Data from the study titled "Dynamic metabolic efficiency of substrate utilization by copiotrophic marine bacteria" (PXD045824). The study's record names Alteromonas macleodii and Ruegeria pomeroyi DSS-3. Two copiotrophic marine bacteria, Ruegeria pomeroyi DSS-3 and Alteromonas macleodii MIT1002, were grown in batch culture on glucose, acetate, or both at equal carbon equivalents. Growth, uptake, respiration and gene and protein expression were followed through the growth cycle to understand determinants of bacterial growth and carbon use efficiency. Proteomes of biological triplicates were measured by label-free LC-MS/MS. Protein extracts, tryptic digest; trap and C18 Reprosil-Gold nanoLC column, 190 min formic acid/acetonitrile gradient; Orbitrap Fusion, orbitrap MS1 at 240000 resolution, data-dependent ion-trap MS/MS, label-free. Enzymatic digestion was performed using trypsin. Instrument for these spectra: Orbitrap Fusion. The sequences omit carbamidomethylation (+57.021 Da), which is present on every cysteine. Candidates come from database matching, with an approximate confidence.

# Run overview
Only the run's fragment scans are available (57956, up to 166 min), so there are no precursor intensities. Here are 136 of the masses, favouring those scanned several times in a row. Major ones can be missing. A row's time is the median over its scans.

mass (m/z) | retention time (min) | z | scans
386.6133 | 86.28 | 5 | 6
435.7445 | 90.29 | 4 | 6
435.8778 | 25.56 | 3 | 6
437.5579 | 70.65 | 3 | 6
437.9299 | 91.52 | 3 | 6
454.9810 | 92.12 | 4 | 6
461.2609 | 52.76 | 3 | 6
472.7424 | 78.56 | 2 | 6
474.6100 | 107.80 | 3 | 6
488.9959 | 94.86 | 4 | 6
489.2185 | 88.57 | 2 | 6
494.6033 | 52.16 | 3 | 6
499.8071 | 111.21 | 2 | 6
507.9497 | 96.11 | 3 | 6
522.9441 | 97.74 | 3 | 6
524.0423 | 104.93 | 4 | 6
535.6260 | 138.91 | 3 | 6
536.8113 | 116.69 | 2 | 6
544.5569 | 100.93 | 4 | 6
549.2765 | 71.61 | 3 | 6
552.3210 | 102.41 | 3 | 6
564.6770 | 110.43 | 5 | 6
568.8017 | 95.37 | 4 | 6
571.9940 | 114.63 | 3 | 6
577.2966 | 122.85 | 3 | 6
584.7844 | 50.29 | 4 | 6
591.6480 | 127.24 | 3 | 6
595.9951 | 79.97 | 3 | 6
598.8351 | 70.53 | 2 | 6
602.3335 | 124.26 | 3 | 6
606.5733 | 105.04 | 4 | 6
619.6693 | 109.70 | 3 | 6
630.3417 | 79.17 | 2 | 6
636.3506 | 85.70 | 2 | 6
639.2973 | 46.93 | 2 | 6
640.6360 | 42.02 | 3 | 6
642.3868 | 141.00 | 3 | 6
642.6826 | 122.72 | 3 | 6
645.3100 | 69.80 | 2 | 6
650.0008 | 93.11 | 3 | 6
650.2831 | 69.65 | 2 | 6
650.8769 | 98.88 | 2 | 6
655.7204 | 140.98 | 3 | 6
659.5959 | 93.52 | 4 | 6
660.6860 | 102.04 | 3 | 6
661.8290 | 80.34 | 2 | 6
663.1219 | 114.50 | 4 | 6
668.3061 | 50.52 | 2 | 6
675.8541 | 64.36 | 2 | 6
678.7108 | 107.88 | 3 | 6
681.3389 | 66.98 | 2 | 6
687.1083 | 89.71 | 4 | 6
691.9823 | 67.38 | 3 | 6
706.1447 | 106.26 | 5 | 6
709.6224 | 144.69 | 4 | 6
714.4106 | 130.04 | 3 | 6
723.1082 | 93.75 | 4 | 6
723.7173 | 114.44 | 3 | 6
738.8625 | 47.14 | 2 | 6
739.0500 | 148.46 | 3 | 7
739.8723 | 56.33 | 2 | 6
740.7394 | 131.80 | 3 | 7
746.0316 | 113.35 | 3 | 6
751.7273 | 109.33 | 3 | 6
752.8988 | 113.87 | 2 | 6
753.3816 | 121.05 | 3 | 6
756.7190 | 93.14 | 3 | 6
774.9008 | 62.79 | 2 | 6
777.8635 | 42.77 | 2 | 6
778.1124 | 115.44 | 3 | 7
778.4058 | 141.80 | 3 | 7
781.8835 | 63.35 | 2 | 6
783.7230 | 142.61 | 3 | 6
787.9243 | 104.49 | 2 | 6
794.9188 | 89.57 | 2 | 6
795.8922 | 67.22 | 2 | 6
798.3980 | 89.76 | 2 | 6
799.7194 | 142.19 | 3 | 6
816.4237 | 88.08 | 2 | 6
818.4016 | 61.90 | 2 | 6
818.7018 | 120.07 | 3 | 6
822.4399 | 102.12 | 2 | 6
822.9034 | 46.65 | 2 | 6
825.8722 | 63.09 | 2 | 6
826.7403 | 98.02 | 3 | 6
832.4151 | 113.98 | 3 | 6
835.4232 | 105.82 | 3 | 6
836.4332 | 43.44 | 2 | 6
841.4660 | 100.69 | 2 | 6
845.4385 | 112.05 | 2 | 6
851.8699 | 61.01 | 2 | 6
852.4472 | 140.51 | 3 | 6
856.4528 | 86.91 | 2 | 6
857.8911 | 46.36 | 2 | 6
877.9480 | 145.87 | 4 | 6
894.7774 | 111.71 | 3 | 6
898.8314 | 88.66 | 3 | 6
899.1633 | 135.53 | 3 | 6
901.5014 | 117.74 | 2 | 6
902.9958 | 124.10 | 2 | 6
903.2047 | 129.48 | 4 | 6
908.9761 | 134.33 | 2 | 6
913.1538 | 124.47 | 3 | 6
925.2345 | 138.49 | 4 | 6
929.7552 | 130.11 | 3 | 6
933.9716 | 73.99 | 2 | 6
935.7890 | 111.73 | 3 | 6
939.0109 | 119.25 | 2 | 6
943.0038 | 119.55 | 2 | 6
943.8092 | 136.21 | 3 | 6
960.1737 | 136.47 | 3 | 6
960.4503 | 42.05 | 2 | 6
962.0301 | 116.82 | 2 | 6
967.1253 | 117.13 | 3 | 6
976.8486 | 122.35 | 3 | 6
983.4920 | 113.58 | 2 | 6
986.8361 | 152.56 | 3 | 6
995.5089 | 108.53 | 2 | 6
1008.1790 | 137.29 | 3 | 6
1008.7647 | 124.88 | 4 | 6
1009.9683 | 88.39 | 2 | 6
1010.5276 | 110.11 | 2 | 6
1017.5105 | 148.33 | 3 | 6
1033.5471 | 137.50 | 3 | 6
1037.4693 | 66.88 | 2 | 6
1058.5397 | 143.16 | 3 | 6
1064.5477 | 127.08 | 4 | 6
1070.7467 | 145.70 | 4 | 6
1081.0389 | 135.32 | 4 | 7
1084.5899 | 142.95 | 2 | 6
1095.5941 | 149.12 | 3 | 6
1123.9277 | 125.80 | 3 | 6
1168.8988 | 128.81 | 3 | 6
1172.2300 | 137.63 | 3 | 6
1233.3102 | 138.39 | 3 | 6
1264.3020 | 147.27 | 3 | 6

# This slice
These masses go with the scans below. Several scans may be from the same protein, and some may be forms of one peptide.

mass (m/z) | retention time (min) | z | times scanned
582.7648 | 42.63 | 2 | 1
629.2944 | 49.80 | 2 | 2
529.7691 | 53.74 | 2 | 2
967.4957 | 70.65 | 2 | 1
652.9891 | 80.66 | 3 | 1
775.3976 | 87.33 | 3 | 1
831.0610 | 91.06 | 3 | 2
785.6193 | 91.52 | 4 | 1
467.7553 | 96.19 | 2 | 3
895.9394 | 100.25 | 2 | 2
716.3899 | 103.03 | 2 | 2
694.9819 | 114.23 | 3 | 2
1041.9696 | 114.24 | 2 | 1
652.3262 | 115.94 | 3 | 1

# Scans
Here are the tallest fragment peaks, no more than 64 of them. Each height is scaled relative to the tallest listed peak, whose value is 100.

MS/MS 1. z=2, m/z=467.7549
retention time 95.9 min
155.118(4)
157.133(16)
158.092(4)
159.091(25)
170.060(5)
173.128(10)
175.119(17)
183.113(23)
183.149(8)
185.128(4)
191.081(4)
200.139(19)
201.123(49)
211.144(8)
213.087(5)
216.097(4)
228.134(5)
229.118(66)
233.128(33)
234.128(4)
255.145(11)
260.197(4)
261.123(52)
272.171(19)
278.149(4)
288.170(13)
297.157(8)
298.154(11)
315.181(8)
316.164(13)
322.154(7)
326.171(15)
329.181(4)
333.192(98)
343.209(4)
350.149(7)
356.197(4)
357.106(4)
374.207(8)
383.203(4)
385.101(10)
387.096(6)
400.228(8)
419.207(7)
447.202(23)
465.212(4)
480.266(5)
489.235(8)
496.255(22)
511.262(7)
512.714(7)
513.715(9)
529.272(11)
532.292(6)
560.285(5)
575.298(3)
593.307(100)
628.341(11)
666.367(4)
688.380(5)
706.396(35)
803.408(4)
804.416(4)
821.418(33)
Hits: {"IDLPYWK": "99%"}
Source protein: Homogentisate 1,2-dioxygenase (hmgA, Q5LVL4)
Peak identities:
- 333.192: y2
- 496.255: y3
- 593.307: y4
- 297.157: y4²⁺
- 706.396: y5
- 821.418: y6
- 229.118: b2
- 315.181: y2-H2O
- 316.164: y2-NH3
- 575.298: y4-H2O
- 803.408: y6-H2O
- 201.123: a2
- 183.149: internal LP-CO
- 211.144: internal LP
- 233.128: internal PY-CO
- 261.123: internal PY
- 322.154: internal YW-CO
- 326.171: internal DLP
- 350.149: internal YW
- 374.207: internal LPY
- 447.202: internal PYW
- 489.235: internal DLPY
- 560.285: internal LPYW
- 159.091: Imm-W

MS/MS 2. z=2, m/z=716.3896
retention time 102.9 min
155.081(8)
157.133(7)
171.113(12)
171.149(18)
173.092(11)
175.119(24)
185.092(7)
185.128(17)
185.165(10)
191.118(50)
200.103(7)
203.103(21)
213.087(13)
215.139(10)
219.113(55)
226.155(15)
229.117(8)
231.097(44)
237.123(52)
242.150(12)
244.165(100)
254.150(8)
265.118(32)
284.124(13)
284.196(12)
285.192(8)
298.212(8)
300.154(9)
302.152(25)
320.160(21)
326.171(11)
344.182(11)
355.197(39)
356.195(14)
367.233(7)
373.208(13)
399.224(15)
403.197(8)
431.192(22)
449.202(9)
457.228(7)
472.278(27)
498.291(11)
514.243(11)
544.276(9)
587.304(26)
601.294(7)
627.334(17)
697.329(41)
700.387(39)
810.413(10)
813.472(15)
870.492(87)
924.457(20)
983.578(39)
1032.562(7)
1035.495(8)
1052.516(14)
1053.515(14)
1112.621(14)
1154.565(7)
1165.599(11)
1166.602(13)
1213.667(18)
Hits: {"FATELGIIDVEPK": "99%"}
Source protein: Homogentisate 1,2-dioxygenase (hmgA, Q5LVL4)
Peak identities:
- 244.165: y2
- 373.208: y3
- 472.278: y4
- 587.304: y5
- 700.387: y6
- 813.472: y7
- 870.492: y8
- 983.578: y9
- 1112.621: y10
- 1213.667: y11
- 219.113: b2
- 320.160: b3
- 449.202: b4
- 226.155: y2-H2O
- 355.197: y3-H2O
- 302.152: b3-H2O
- 431.192: b4-H2O
- 544.276: b5-H2O
- 601.294: b6-H2O
- 191.118: a2
- 155.081: internal AT-H2O
- 171.113: internal LG
- 173.092: internal AT
- 203.103: internal TE-CO
- 213.087: internal TE-H2O
- 229.117: internal ID
- 231.097: internal TE
- 284.196: internal LGI
- 300.154: internal ELG
- 326.171: internal VEP
- 344.182: internal TEL
- 399.224: internal GIID
- 457.228: internal IDVE

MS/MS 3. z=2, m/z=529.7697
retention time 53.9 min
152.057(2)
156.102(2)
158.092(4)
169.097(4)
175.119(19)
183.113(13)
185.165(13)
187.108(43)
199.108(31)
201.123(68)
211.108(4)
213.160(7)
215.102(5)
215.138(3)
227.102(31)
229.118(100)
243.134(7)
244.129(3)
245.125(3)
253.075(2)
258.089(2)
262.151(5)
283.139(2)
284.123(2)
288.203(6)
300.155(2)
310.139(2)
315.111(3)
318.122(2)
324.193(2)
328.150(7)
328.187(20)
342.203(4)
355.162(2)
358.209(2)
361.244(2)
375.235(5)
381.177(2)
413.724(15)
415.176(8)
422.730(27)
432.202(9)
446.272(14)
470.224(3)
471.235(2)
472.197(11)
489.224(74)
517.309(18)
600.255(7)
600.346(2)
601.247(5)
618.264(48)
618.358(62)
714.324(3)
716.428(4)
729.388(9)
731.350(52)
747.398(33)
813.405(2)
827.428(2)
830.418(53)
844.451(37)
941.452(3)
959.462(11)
Hits: {"VEVLEGPCR": "99%"}
Source protein: Homogentisate 1,2-dioxygenase (hmgA, Q5LVL4)
Peak identities:
- 175.119: y1
- 432.202: y3
- 489.224: y4
- 618.264: y5
- 731.350: y6
- 830.418: y7
- 959.462: y8
- 229.118: b2
- 328.187: b3
- 158.092: y1-NH3
- 318.122: y2-NH3
- 415.176: y3-NH3
- 472.197: y4-NH3
- 600.255: y5-H2O
- 714.324: y6-NH3
- 941.452: y8-H2O
- 211.108: b2-H2O
- 201.123: a2
- 185.165: internal VL-CO
- 213.160: internal VL
- 215.138: internal LE-CO
- 243.134: internal LE
- 258.089: internal PC
- 284.123: internal EGP
- 300.155: internal LEG
- 315.111: internal GPC
- 324.193: internal EVL-H2O
- 342.203: internal EVL
Further peaks fit a co-eluting peptide: DVPETAALSR (2+), giving b2 215.102, y2 262.151, y3 375.235, y4 446.272, y5 517.309, y6 618.358, y7 747.398, y8 844.451

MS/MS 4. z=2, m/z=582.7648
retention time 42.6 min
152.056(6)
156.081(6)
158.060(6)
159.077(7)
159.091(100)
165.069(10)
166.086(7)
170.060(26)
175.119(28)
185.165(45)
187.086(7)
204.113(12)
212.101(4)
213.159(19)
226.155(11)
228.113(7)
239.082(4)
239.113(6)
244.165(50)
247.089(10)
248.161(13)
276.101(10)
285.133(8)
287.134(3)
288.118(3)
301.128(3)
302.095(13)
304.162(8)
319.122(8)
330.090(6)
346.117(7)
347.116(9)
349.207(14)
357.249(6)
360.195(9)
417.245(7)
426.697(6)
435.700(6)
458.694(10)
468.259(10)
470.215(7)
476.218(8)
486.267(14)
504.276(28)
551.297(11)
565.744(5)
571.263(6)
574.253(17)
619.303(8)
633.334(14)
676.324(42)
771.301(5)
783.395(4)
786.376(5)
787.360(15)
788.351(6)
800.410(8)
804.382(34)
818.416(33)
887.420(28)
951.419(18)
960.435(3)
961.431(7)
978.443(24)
Hits: {"WCGQFHTTK": "99%"}
Source protein: Homogentisate 1,2-dioxygenase (hmgA, Q5LVL4)
Peak identities:
- 248.161: y2
- 349.207: y3
- 486.267: y4
- 633.334: y5
- 818.416: y7
- 978.443: y8
- 347.116: b2
- 468.259: y4-H2O
- 800.410: y7-H2O
- 960.435: y8-H2O
- 319.122: a2
- 574.253: prec-NH3²⁺
- 346.117: internal CGQ
- 470.215: internal GQFH
- 159.091: Imm-W
Further peaks fit a co-eluting peptide: LVM[Oxidation]QGDSLER (2+), giving y1 175.119, b2 213.159, y2 304.162, b3 360.195, y3 417.245, y4 504.276, y5 619.303, y6 676.324, y7 804.382, y8 951.419

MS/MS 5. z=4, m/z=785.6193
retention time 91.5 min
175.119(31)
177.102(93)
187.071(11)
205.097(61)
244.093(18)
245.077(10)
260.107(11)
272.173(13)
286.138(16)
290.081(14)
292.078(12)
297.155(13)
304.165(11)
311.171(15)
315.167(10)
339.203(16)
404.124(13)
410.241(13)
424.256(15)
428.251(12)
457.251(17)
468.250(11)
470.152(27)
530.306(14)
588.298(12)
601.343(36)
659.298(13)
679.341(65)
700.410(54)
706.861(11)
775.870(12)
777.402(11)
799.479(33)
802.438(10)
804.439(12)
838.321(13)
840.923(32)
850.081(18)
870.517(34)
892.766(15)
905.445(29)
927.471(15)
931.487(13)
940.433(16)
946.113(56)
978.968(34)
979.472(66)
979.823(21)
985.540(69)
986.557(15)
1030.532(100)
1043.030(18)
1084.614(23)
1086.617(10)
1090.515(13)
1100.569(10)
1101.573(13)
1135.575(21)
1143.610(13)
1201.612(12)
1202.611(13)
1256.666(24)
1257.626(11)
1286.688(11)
Hits: {"GFVCENYGQKFELPGRGPIGANCMANPR": "90%"}
Source protein: Homogentisate 1,2-dioxygenase (hmgA, Q5LVL4)
Peak identities:
- 175.119: y1
- 272.173: y2
- 457.251: y4
- 588.298: y5
- 840.923: y16²⁺
- 905.445: y17²⁺
- 978.968: y18²⁺
- 1043.030: y19²⁺
- 1135.575: y21²⁺
- 892.766: y24³⁺
- 946.113: y25³⁺
- 205.097: b2
- 304.165: b3
- 286.138: y5-NH3²⁺
- 775.870: y15-NH3²⁺
- 177.102: a2
- 339.203: internal PIGA
- 404.124: internal CEN
- 979.472: y18²⁺+i

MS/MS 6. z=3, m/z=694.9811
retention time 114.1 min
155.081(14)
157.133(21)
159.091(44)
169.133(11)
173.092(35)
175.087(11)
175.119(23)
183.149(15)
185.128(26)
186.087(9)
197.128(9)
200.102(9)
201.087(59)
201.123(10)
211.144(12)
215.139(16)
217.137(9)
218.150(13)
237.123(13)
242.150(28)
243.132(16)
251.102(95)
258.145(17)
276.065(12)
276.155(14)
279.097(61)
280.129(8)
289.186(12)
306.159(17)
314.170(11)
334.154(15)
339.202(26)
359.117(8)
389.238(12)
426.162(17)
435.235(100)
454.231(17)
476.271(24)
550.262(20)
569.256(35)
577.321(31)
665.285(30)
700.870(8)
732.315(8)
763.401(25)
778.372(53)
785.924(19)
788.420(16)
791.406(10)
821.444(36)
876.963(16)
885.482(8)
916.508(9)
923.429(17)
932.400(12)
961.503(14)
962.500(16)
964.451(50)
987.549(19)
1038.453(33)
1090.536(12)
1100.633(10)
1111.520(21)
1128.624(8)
Hits: {"EAPLQDDYIDCWTSLEK": "99%"}
Source protein: Homogentisate 1,2-dioxygenase (hmgA, Q5LVL4)
Peak identities:
- 276.155: y2
- 389.238: y3
- 476.271: y4
- 577.321: y5
- 763.401: y6
- 923.429: y7
- 1038.453: y8
- 201.087: b2
- 932.400: b8
- 258.145: y2-H2O
- 280.129: b3-H2O
- 173.092: a2
- 339.202: internal PLQ
- 359.117: internal QDD
- 454.231: internal PLQD
- 569.256: internal PLQDD
- 732.315: internal PLQDDY
- 159.091: Imm-W
Further peaks fit a co-eluting peptide: AEIQAGLNDAIAKADAEIAAK (3+), giving y2 218.150, y3 289.186, b3 314.170, y8 788.420, y9 916.508, y10 987.549, y11 1100.633

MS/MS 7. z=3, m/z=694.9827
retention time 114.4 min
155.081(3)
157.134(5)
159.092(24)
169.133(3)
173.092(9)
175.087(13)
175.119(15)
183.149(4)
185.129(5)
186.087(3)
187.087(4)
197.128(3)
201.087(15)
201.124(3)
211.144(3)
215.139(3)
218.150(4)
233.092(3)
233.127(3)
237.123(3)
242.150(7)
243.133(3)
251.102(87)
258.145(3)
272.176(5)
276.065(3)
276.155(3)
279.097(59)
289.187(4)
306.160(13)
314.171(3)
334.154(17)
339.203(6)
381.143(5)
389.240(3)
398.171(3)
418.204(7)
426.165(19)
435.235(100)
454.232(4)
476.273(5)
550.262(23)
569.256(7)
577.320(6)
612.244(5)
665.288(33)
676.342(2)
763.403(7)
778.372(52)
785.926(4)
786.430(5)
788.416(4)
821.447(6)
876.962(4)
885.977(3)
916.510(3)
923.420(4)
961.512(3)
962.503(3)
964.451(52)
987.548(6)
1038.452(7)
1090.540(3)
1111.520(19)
The same precursor as scan 6 and at about the same time. Shared peaks include that scan's b2, y2, y3, y4, y5, y6, y7 and y8.
Hits: {"EAPLQDDYIDCWTSLEK": "90%"}
Source protein: Homogentisate 1,2-dioxygenase (hmgA, Q5LVL4)
Peak identities:
- 276.155: y2
- 389.240: y3
- 476.273: y4
- 577.320: y5
- 763.403: y6
- 923.420: y7
- 1038.452: y8
- 201.087: b2
- 258.145: y2-H2O
- 173.092: a2
- 159.092: Imm-W
Further peaks fit a co-eluting peptide: AEIQAGLNDAIAKADAEIAAK (3+), giving y2 218.150, y3 289.187, b3 314.171, y8 788.416, y9 916.510, y10 987.548

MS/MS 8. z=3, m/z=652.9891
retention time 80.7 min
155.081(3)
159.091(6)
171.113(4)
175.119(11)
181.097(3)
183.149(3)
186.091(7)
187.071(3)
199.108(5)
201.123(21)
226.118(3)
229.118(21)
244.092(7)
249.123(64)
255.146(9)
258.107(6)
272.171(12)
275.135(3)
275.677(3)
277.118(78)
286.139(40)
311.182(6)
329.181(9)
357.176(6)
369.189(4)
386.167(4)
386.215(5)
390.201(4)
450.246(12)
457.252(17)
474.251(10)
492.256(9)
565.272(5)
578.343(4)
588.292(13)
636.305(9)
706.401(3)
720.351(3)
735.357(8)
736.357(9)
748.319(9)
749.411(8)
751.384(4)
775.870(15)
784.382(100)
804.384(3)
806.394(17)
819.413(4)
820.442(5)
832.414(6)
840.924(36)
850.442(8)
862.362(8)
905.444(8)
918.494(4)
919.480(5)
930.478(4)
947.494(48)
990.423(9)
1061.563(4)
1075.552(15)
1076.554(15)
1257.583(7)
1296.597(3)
Relative to scan 5, the neutral mass is about 1182.50 Da lighter. The peaks in common include scan 5's y1, y2, y4, y5, y16²⁺ and y17²⁺.
Hits: {"FELPGRGPIGANCMANPR": "99%"}
Source protein: Homogentisate 1,2-dioxygenase (hmgA, Q5LVL4)
Peak identities:
- 175.119: y1
- 272.171: y2
- 386.215: y3
- 457.252: y4
- 588.292: y5
- 748.319: y6
- 862.362: y7
- 990.423: y9
- 1257.583: y12
- 784.382: y15²⁺
- 840.924: y16²⁺
- 905.444: y17²⁺
- 277.118: b2
- 390.201: b3
- 255.146: y2-NH3
- 369.189: y3-NH3
- 286.139: y5-NH3²⁺
- 775.870: y15-NH3²⁺
- 832.414: y16-NH3²⁺
- 249.123: a2
- 155.081: internal PG
- 171.113: internal IG
- 311.182: internal PGR
- 578.343: internal PGRGPI
Further peaks fit a co-eluting peptide: VEGAPTLADFQR (2+), giving b2 229.118, b4 357.176, y3 450.246, y4 565.272, y5 636.305, y7 850.442, y8 947.494, y10 1075.552

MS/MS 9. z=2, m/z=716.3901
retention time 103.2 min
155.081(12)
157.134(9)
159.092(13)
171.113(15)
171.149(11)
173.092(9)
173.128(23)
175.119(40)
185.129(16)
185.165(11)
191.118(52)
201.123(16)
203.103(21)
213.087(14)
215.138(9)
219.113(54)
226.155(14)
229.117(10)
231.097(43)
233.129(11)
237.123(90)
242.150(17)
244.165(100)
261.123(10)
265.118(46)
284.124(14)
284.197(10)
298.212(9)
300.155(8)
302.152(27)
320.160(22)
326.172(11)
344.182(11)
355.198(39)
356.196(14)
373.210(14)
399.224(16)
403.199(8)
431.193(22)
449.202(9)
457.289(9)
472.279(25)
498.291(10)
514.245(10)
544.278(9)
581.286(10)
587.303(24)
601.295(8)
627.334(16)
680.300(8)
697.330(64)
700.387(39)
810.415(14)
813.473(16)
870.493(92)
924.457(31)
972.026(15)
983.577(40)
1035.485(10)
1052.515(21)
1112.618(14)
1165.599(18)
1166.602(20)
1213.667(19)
Same precursor as scan 2 and at about the same time. The peaks in common include scan 2's y4, y5, y6, y7, y8, y9, y10 and y11.
Hits: {"FATELGIIDVEPK": "99%"}
Source protein: Homogentisate 1,2-dioxygenase (hmgA, Q5LVL4)
Peak identities:
- 244.165: y2
- 373.210: y3
- 472.279: y4
- 587.303: y5
- 700.387: y6
- 813.473: y7
- 870.493: y8
- 983.577: y9
- 1112.618: y10
- 1213.667: y11
- 219.113: b2
- 320.160: b3
- 449.202: b4
- 226.155: y2-H2O
- 355.198: y3-H2O
- 302.152: b3-H2O
- 431.193: b4-H2O
- 544.278: b5-H2O
- 601.295: b6-H2O
- 191.118: a2
- 155.081: internal AT-H2O
- 171.113: internal LG
- 173.092: internal AT
- 201.123: internal ID-CO
- 203.103: internal TE-CO
- 213.087: internal TE-H2O
- 229.117: internal ID
- 231.097: internal TE
- 284.197: internal LGI
- 300.155: internal ELG
- 326.172: internal VEP
- 344.182: internal TEL
- 399.224: internal GIID

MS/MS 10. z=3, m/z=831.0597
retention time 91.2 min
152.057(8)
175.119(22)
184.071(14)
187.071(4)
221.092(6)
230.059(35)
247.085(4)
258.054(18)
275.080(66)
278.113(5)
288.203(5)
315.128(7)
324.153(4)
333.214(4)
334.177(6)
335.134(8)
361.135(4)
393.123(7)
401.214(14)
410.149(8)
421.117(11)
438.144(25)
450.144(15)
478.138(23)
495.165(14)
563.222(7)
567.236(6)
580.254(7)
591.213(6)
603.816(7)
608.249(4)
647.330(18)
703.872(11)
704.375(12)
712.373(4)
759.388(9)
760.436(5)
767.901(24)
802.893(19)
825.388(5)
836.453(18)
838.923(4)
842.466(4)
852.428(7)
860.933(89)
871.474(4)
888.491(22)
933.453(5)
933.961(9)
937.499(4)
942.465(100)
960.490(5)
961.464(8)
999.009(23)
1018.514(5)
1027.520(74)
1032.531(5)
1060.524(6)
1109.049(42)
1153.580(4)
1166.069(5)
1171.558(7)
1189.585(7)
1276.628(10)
Hits: {"CNYGLYGEQLSGTAFTATRPER": "99%"}
Source protein: Homogentisate 1,2-dioxygenase (hmgA, Q5LVL4)
Peak identities:
- 175.119: y1
- 401.214: y3
- 603.816: y11²⁺
- 647.330: y12²⁺
- 703.872: y13²⁺
- 767.901: y14²⁺
- 860.933: y16²⁺
- 942.465: y17²⁺
- 999.009: y18²⁺
- 1027.520: y19²⁺
- 1109.049: y20²⁺
- 1166.069: y21²⁺
- 275.080: b2
- 438.144: b3
- 495.165: b4
- 608.249: b5
- 712.373: y6-NH3
- 960.490: y8-NH3
- 1189.585: y11-NH3
- 1276.628: y12-NH3
- 759.388: y14-NH3²⁺
- 852.428: y16-NH3²⁺
- 933.453: y17-H2O²⁺
- 1018.514: y19-H2O²⁺
- 258.054: b2-NH3
- 421.117: b3-NH3
- 478.138: b4-NH3
- 247.085: a2
- 410.149: a3
- 580.254: a5
- 825.388: prec-NH3³⁺
- 187.071: internal GE
- 221.092: internal YG
- 278.113: internal NY
- 315.128: internal GEQ
- 334.177: internal YGL
- 335.134: internal NYG
- 704.375: y13²⁺+i
- 933.961: y17-H2O²⁺+i
Further peaks fit a co-eluting peptide: KGVQFSLQPPEGADTTPGYSVSVK (3+), giving y3 333.214, b7 760.436, y8 836.453, b8 888.491, y9 937.499, y11 1153.580

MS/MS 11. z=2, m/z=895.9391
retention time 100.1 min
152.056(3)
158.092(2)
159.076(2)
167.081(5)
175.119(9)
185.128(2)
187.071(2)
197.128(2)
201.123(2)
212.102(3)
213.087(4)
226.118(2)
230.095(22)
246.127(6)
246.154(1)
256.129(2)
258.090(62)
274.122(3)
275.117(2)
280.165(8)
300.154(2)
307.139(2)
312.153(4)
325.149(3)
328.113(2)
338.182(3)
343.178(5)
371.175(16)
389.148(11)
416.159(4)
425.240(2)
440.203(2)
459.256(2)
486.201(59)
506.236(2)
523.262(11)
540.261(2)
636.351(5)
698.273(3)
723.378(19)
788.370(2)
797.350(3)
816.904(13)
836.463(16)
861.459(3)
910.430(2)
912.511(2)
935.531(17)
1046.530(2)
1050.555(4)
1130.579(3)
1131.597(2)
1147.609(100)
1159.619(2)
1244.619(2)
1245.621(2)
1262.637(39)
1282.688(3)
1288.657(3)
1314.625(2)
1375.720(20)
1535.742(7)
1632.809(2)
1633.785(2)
Hits: {"SAPCIDPDVISLGQYR": "99%"}
Source protein: Homogentisate 1,2-dioxygenase (hmgA, Q5LVL4)
Peak identities:
- 175.119: y1
- 338.182: y2
- 523.262: y4
- 636.351: y5
- 723.378: y6
- 836.463: y7
- 935.531: y8
- 1050.555: y9
- 1147.609: y10
- 1262.637: y11
- 1375.720: y12
- 1535.742: y13
- 1632.809: y14
- 816.904: y14²⁺
- 159.076: b2
- 256.129: b3
- 416.159: b4
- 158.092: y1-NH3
- 506.236: y4-NH3
- 1130.579: y10-NH3
- 1244.619: y11-H2O
- 201.123: internal IS
- 213.087: internal DP
- 230.095: internal PC-CO
- 246.127: internal CI-CO
- 258.090: internal PC
- 274.122: internal CI
- 312.153: internal PDV
- 328.113: internal DPD
- 371.175: internal PCI
- 389.148: internal CID
- 425.240: internal PDVI
- 486.201: internal PCID
- 1245.621: y11-H2O+i

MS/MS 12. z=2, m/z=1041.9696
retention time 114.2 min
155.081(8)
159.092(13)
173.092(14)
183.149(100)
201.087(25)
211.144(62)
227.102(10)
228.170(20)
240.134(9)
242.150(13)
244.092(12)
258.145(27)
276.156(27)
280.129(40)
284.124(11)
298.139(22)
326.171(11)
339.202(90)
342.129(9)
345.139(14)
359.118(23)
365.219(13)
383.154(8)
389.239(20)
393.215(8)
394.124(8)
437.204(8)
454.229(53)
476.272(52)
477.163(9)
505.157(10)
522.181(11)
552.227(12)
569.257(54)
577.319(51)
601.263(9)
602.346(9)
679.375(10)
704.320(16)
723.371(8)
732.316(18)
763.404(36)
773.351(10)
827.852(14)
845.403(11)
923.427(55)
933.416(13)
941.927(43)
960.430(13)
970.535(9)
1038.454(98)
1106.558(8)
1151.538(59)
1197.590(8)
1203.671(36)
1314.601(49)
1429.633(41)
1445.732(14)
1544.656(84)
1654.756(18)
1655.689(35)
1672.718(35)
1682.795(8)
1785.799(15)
The same neutral mass as scan 7, in a different charge state and at about the same time. The peaks in common include scan 7's b2, y2, y3, y4, y5, y6, y7 and y8.
Hits: {"EAPLQDDYIDCWTSLEK": "99%"}
Source protein: Homogentisate 1,2-dioxygenase (hmgA, Q5LVL4)
Peak identities:
- 276.156: y2
- 389.239: y3
- 476.272: y4
- 577.319: y5
- 763.404: y6
- 923.427: y7
- 1038.454: y8
- 1151.538: y9
- 1314.601: y10
- 1429.633: y11
- 1544.656: y12
- 1672.718: y13
- 1785.799: y14
- 941.927: y15²⁺
- 201.087: b2
- 298.139: b3
- 258.145: y2-H2O
- 1655.689: y13-NH3
- 827.852: y13-H2O²⁺
- 933.416: y15-NH3²⁺
- 280.129: b3-H2O
- 393.215: b4-H2O
- 173.092: a2
- 183.149: internal PL-CO
- 211.144: internal PL
- 242.150: internal LQ
- 244.092: internal QD
- 339.202: internal PLQ
- 359.118: internal QDD
- 394.124: internal DDY
- 454.229: internal PLQD
- 522.181: internal QDDY
- 569.257: internal PLQDD
- 732.316: internal PLQDDY
- 159.092: Imm-W

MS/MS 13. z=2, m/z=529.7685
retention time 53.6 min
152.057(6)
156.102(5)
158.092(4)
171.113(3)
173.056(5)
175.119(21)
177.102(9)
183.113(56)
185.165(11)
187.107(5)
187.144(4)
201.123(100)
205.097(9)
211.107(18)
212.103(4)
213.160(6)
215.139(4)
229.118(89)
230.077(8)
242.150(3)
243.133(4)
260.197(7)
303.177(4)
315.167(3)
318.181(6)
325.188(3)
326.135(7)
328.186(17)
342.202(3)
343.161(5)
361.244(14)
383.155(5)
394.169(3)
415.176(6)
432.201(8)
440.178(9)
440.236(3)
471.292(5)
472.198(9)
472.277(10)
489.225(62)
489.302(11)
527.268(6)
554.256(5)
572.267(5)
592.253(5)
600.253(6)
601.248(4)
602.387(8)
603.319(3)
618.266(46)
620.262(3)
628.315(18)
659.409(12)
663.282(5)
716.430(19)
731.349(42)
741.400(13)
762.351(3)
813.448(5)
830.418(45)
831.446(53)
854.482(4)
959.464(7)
The same precursor as scan 3 and at about the same time. Shared peaks include that scan's b3, y1, y3, y4, y5, y6, y7 and y8.
Hits: {"VEVLEGPCR": "99%"}
Source protein: Homogentisate 1,2-dioxygenase (hmgA, Q5LVL4)
Peak identities:
- 175.119: y1
- 432.201: y3
- 489.225: y4
- 618.266: y5
- 731.349: y6
- 830.418: y7
- 959.464: y8
- 229.118: b2
- 328.186: b3
- 158.092: y1-NH3
- 415.176: y3-NH3
- 472.198: y4-NH3
- 600.253: y5-H2O
- 211.107: b2-H2O
- 201.123: a2
- 185.165: internal VL-CO
- 213.160: internal VL
- 215.139: internal LE-CO
- 243.133: internal LE
- 342.202: internal EVL
Further peaks fit a co-eluting peptide: EVDGGLQTIK (2+), giving y2 260.197, y3 361.244, y4 489.302, y5 602.387, y6 659.409, y7 716.430

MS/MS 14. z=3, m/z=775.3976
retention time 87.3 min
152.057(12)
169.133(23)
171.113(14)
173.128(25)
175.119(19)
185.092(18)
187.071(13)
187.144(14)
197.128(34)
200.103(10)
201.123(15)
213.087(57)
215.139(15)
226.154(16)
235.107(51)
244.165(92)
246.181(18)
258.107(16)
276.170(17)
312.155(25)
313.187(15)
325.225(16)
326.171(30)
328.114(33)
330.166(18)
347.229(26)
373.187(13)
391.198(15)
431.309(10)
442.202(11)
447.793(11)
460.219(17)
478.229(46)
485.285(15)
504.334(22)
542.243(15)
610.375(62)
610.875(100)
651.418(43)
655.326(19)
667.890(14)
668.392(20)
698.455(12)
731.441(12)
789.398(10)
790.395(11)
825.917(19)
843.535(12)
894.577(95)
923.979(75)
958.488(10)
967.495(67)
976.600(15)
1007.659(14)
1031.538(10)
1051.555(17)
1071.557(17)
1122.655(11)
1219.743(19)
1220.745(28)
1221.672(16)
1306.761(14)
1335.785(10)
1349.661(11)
Hits: {"DFKSPVAAFEDRETPSTVTVK": "90%"}
Source protein: Homogentisate 1,2-dioxygenase (hmgA, Q5LVL4)
Peak identities:
- 246.181: y2
- 347.229: y3
- 790.395: y14²⁺
- 825.917: y15²⁺
- 923.979: y17²⁺
- 967.495: y18²⁺
- 1031.538: y19²⁺
- 391.198: b3
- 478.229: b4
- 215.139: y4-NH3²⁺
- 958.488: y18-H2O²⁺
- 373.187: b3-H2O
- 460.219: b4-H2O
- 235.107: a2
- 313.187: internal KSP
Further peaks fit a co-eluting peptide: LTDPDLPVKVNLPK (2+), giving y2 244.165, b3 330.166, b5 542.243, b6 655.326, y6 698.455, y8 894.577, y9 1007.659, y11 1219.743

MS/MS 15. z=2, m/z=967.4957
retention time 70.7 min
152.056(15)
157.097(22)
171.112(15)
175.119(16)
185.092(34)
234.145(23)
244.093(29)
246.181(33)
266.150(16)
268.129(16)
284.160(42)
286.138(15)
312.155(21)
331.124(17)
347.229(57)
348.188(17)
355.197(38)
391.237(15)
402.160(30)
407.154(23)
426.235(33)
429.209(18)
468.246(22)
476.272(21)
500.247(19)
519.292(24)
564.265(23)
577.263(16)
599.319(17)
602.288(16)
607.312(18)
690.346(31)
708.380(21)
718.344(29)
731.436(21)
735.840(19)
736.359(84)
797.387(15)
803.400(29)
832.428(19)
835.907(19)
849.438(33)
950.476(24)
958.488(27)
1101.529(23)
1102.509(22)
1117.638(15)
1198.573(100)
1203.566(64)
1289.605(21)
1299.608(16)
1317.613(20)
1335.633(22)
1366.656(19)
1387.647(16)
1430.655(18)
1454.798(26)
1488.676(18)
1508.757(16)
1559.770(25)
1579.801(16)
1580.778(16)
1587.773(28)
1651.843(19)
Hits: {"SPVAAFEDRETPSTVTVK": "99%"}
Source protein: Homogentisate 1,2-dioxygenase (hmgA, Q5LVL4)
Peak identities:
- 246.181: y2
- 347.229: y3
- 731.436: y7
- 1508.757: y13
- 1579.801: y14
- 185.092: b2
- 284.160: b3
- 355.197: b4
- 426.235: b5
- 1102.509: b10
- 1203.566: b11
- 602.288: b11²⁺
- 1387.647: b13
- 1587.773: b15
- 266.150: b3-H2O
- 735.840: b14-H2O²⁺
- 835.907: b16-H2O²⁺
- 157.097: a2
- 1559.770: a15
- 958.488: prec-H2O²⁺
- 268.129: internal TPS-H2O
- 286.138: internal TPS

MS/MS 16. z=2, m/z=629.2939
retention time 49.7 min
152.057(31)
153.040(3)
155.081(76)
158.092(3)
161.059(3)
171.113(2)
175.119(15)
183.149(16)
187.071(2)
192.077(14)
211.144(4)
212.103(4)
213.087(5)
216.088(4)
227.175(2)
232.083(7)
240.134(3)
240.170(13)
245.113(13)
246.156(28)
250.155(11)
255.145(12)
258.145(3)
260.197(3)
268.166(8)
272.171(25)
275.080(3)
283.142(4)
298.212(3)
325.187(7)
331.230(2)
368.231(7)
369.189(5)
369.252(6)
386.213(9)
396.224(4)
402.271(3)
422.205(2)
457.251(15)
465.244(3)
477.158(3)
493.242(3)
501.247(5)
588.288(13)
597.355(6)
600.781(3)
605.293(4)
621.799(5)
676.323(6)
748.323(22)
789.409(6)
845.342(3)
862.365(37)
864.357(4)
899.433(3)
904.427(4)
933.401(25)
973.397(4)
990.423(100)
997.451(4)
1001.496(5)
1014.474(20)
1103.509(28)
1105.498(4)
Relative to scan 8, this peptide measures about 699.37 Da lighter. Shared peaks include that scan's y1, y2, y3, y4, y5, y6, y7 and y9.
Hits: {"GPIGANCMANPR": "99%"}
Source protein: Homogentisate 1,2-dioxygenase (hmgA, Q5LVL4)
Peak identities:
- 175.119: y1
- 272.171: y2
- 386.213: y3
- 457.251: y4
- 588.288: y5
- 748.323: y6
- 862.365: y7
- 933.401: y8
- 990.423: y9
- 1103.509: y10
- 600.781: y11²⁺
- 155.081: b2
- 268.166: b3
- 325.187: b4
- 396.224: b5
- 158.092: y1-NH3
- 255.145: y2-NH3
- 369.189: y3-NH3
- 845.342: y7-NH3
- 973.397: y9-NH3
- 250.155: b3-H2O
- 493.242: b6-NH3
- 240.170: a3
- 368.231: a5
- 171.113: internal IG
- 183.149: internal PI-CO
- 211.144: internal PI
- 212.103: internal NP
- 275.080: internal NC
- 283.142: internal ANP
- 477.158: internal ANCM

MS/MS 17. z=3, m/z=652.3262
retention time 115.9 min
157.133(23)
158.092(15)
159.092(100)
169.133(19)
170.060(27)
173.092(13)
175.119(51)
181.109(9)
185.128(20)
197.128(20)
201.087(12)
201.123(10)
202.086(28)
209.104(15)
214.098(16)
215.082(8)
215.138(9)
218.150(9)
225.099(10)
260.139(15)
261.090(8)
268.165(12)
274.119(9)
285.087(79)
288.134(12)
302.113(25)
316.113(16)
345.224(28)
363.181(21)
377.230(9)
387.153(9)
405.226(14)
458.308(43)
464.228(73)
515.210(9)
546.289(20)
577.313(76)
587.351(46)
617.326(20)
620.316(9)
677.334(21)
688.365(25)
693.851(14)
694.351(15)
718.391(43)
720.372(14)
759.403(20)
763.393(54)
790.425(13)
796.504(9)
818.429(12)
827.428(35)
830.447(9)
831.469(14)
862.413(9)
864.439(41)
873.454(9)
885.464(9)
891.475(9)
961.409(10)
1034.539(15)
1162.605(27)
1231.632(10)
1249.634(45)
Hits: {"WDPVAHSGAGLTWLTGMR": "99%"}
Source protein: Homogentisate 1,2-dioxygenase (hmgA, Q5LVL4)
Peak identities:
- 175.119: y1
- 363.181: y3
- 464.228: y4
- 577.313: y5
- 763.393: y6
- 864.439: y7
- 1034.539: y9
- 1162.605: y11
- 1249.634: y12
- 693.851: y13²⁺
- 827.428: y16²⁺
- 302.113: b2
- 158.092: y1-NH3
- 1231.632: y12-H2O
- 818.429: y16-H2O²⁺
- 274.119: a2
- 169.133: internal PV-CO
- 181.109: internal AH-CO
- 197.128: internal PV
- 209.104: internal AH
- 215.138: internal LT
- 225.099: internal HS
- 260.139: internal TW-CO
- 268.165: internal PVA
- 288.134: internal TW
- 405.226: internal PVAH
- 159.092: Imm-W
- 694.351: y13²⁺+i
Further peaks fit a co-eluting peptide: ALGDVTVLAAGASAAAAGEAAAK (3+), giving b2 185.128, y2 218.150, y6 546.289, y7 617.326, y8 688.365, y9 759.403

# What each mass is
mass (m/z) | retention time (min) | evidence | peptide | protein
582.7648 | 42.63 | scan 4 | WCGQFHTTK | hmgA
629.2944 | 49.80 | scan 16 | GPIGANCMANPR | hmgA
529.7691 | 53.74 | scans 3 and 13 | VEVLEGPCR | hmgA
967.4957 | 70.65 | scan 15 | SPVAAFEDRETPSTVTVK | hmgA
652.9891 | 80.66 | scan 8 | FELPGRGPIGANCMANPR | hmgA
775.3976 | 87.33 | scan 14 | DFKSPVAAFEDRETPSTVTVK | hmgA
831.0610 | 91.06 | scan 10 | CNYGLYGEQLSGTAFTATRPER | hmgA
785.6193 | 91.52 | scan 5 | GFVCENYGQKFELPGRGPIGANCMANPR | hmgA
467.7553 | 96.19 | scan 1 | IDLPYWK | hmgA
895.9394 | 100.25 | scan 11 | SAPCIDPDVISLGQYR | hmgA
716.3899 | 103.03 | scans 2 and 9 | FATELGIIDVEPK | hmgA
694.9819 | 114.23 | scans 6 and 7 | EAPLQDDYIDCWTSLEK | hmgA
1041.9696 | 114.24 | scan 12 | EAPLQDDYIDCWTSLEK | hmgA
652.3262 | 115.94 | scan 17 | WDPVAHSGAGLTWLTGMR | hmgA

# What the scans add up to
- Scans 1, 2, 3, 4, 5, 6, 7, 8, 9, 10, 11, 12, 13, 14, 15, 16 and 17: 13 peptides of Homogentisate 1,2-dioxygenase (hmgA, Q5LVL4). These scans cover residues 50-71, 90-130, 178-190, 203-269 and 426-442 of its 451 residues.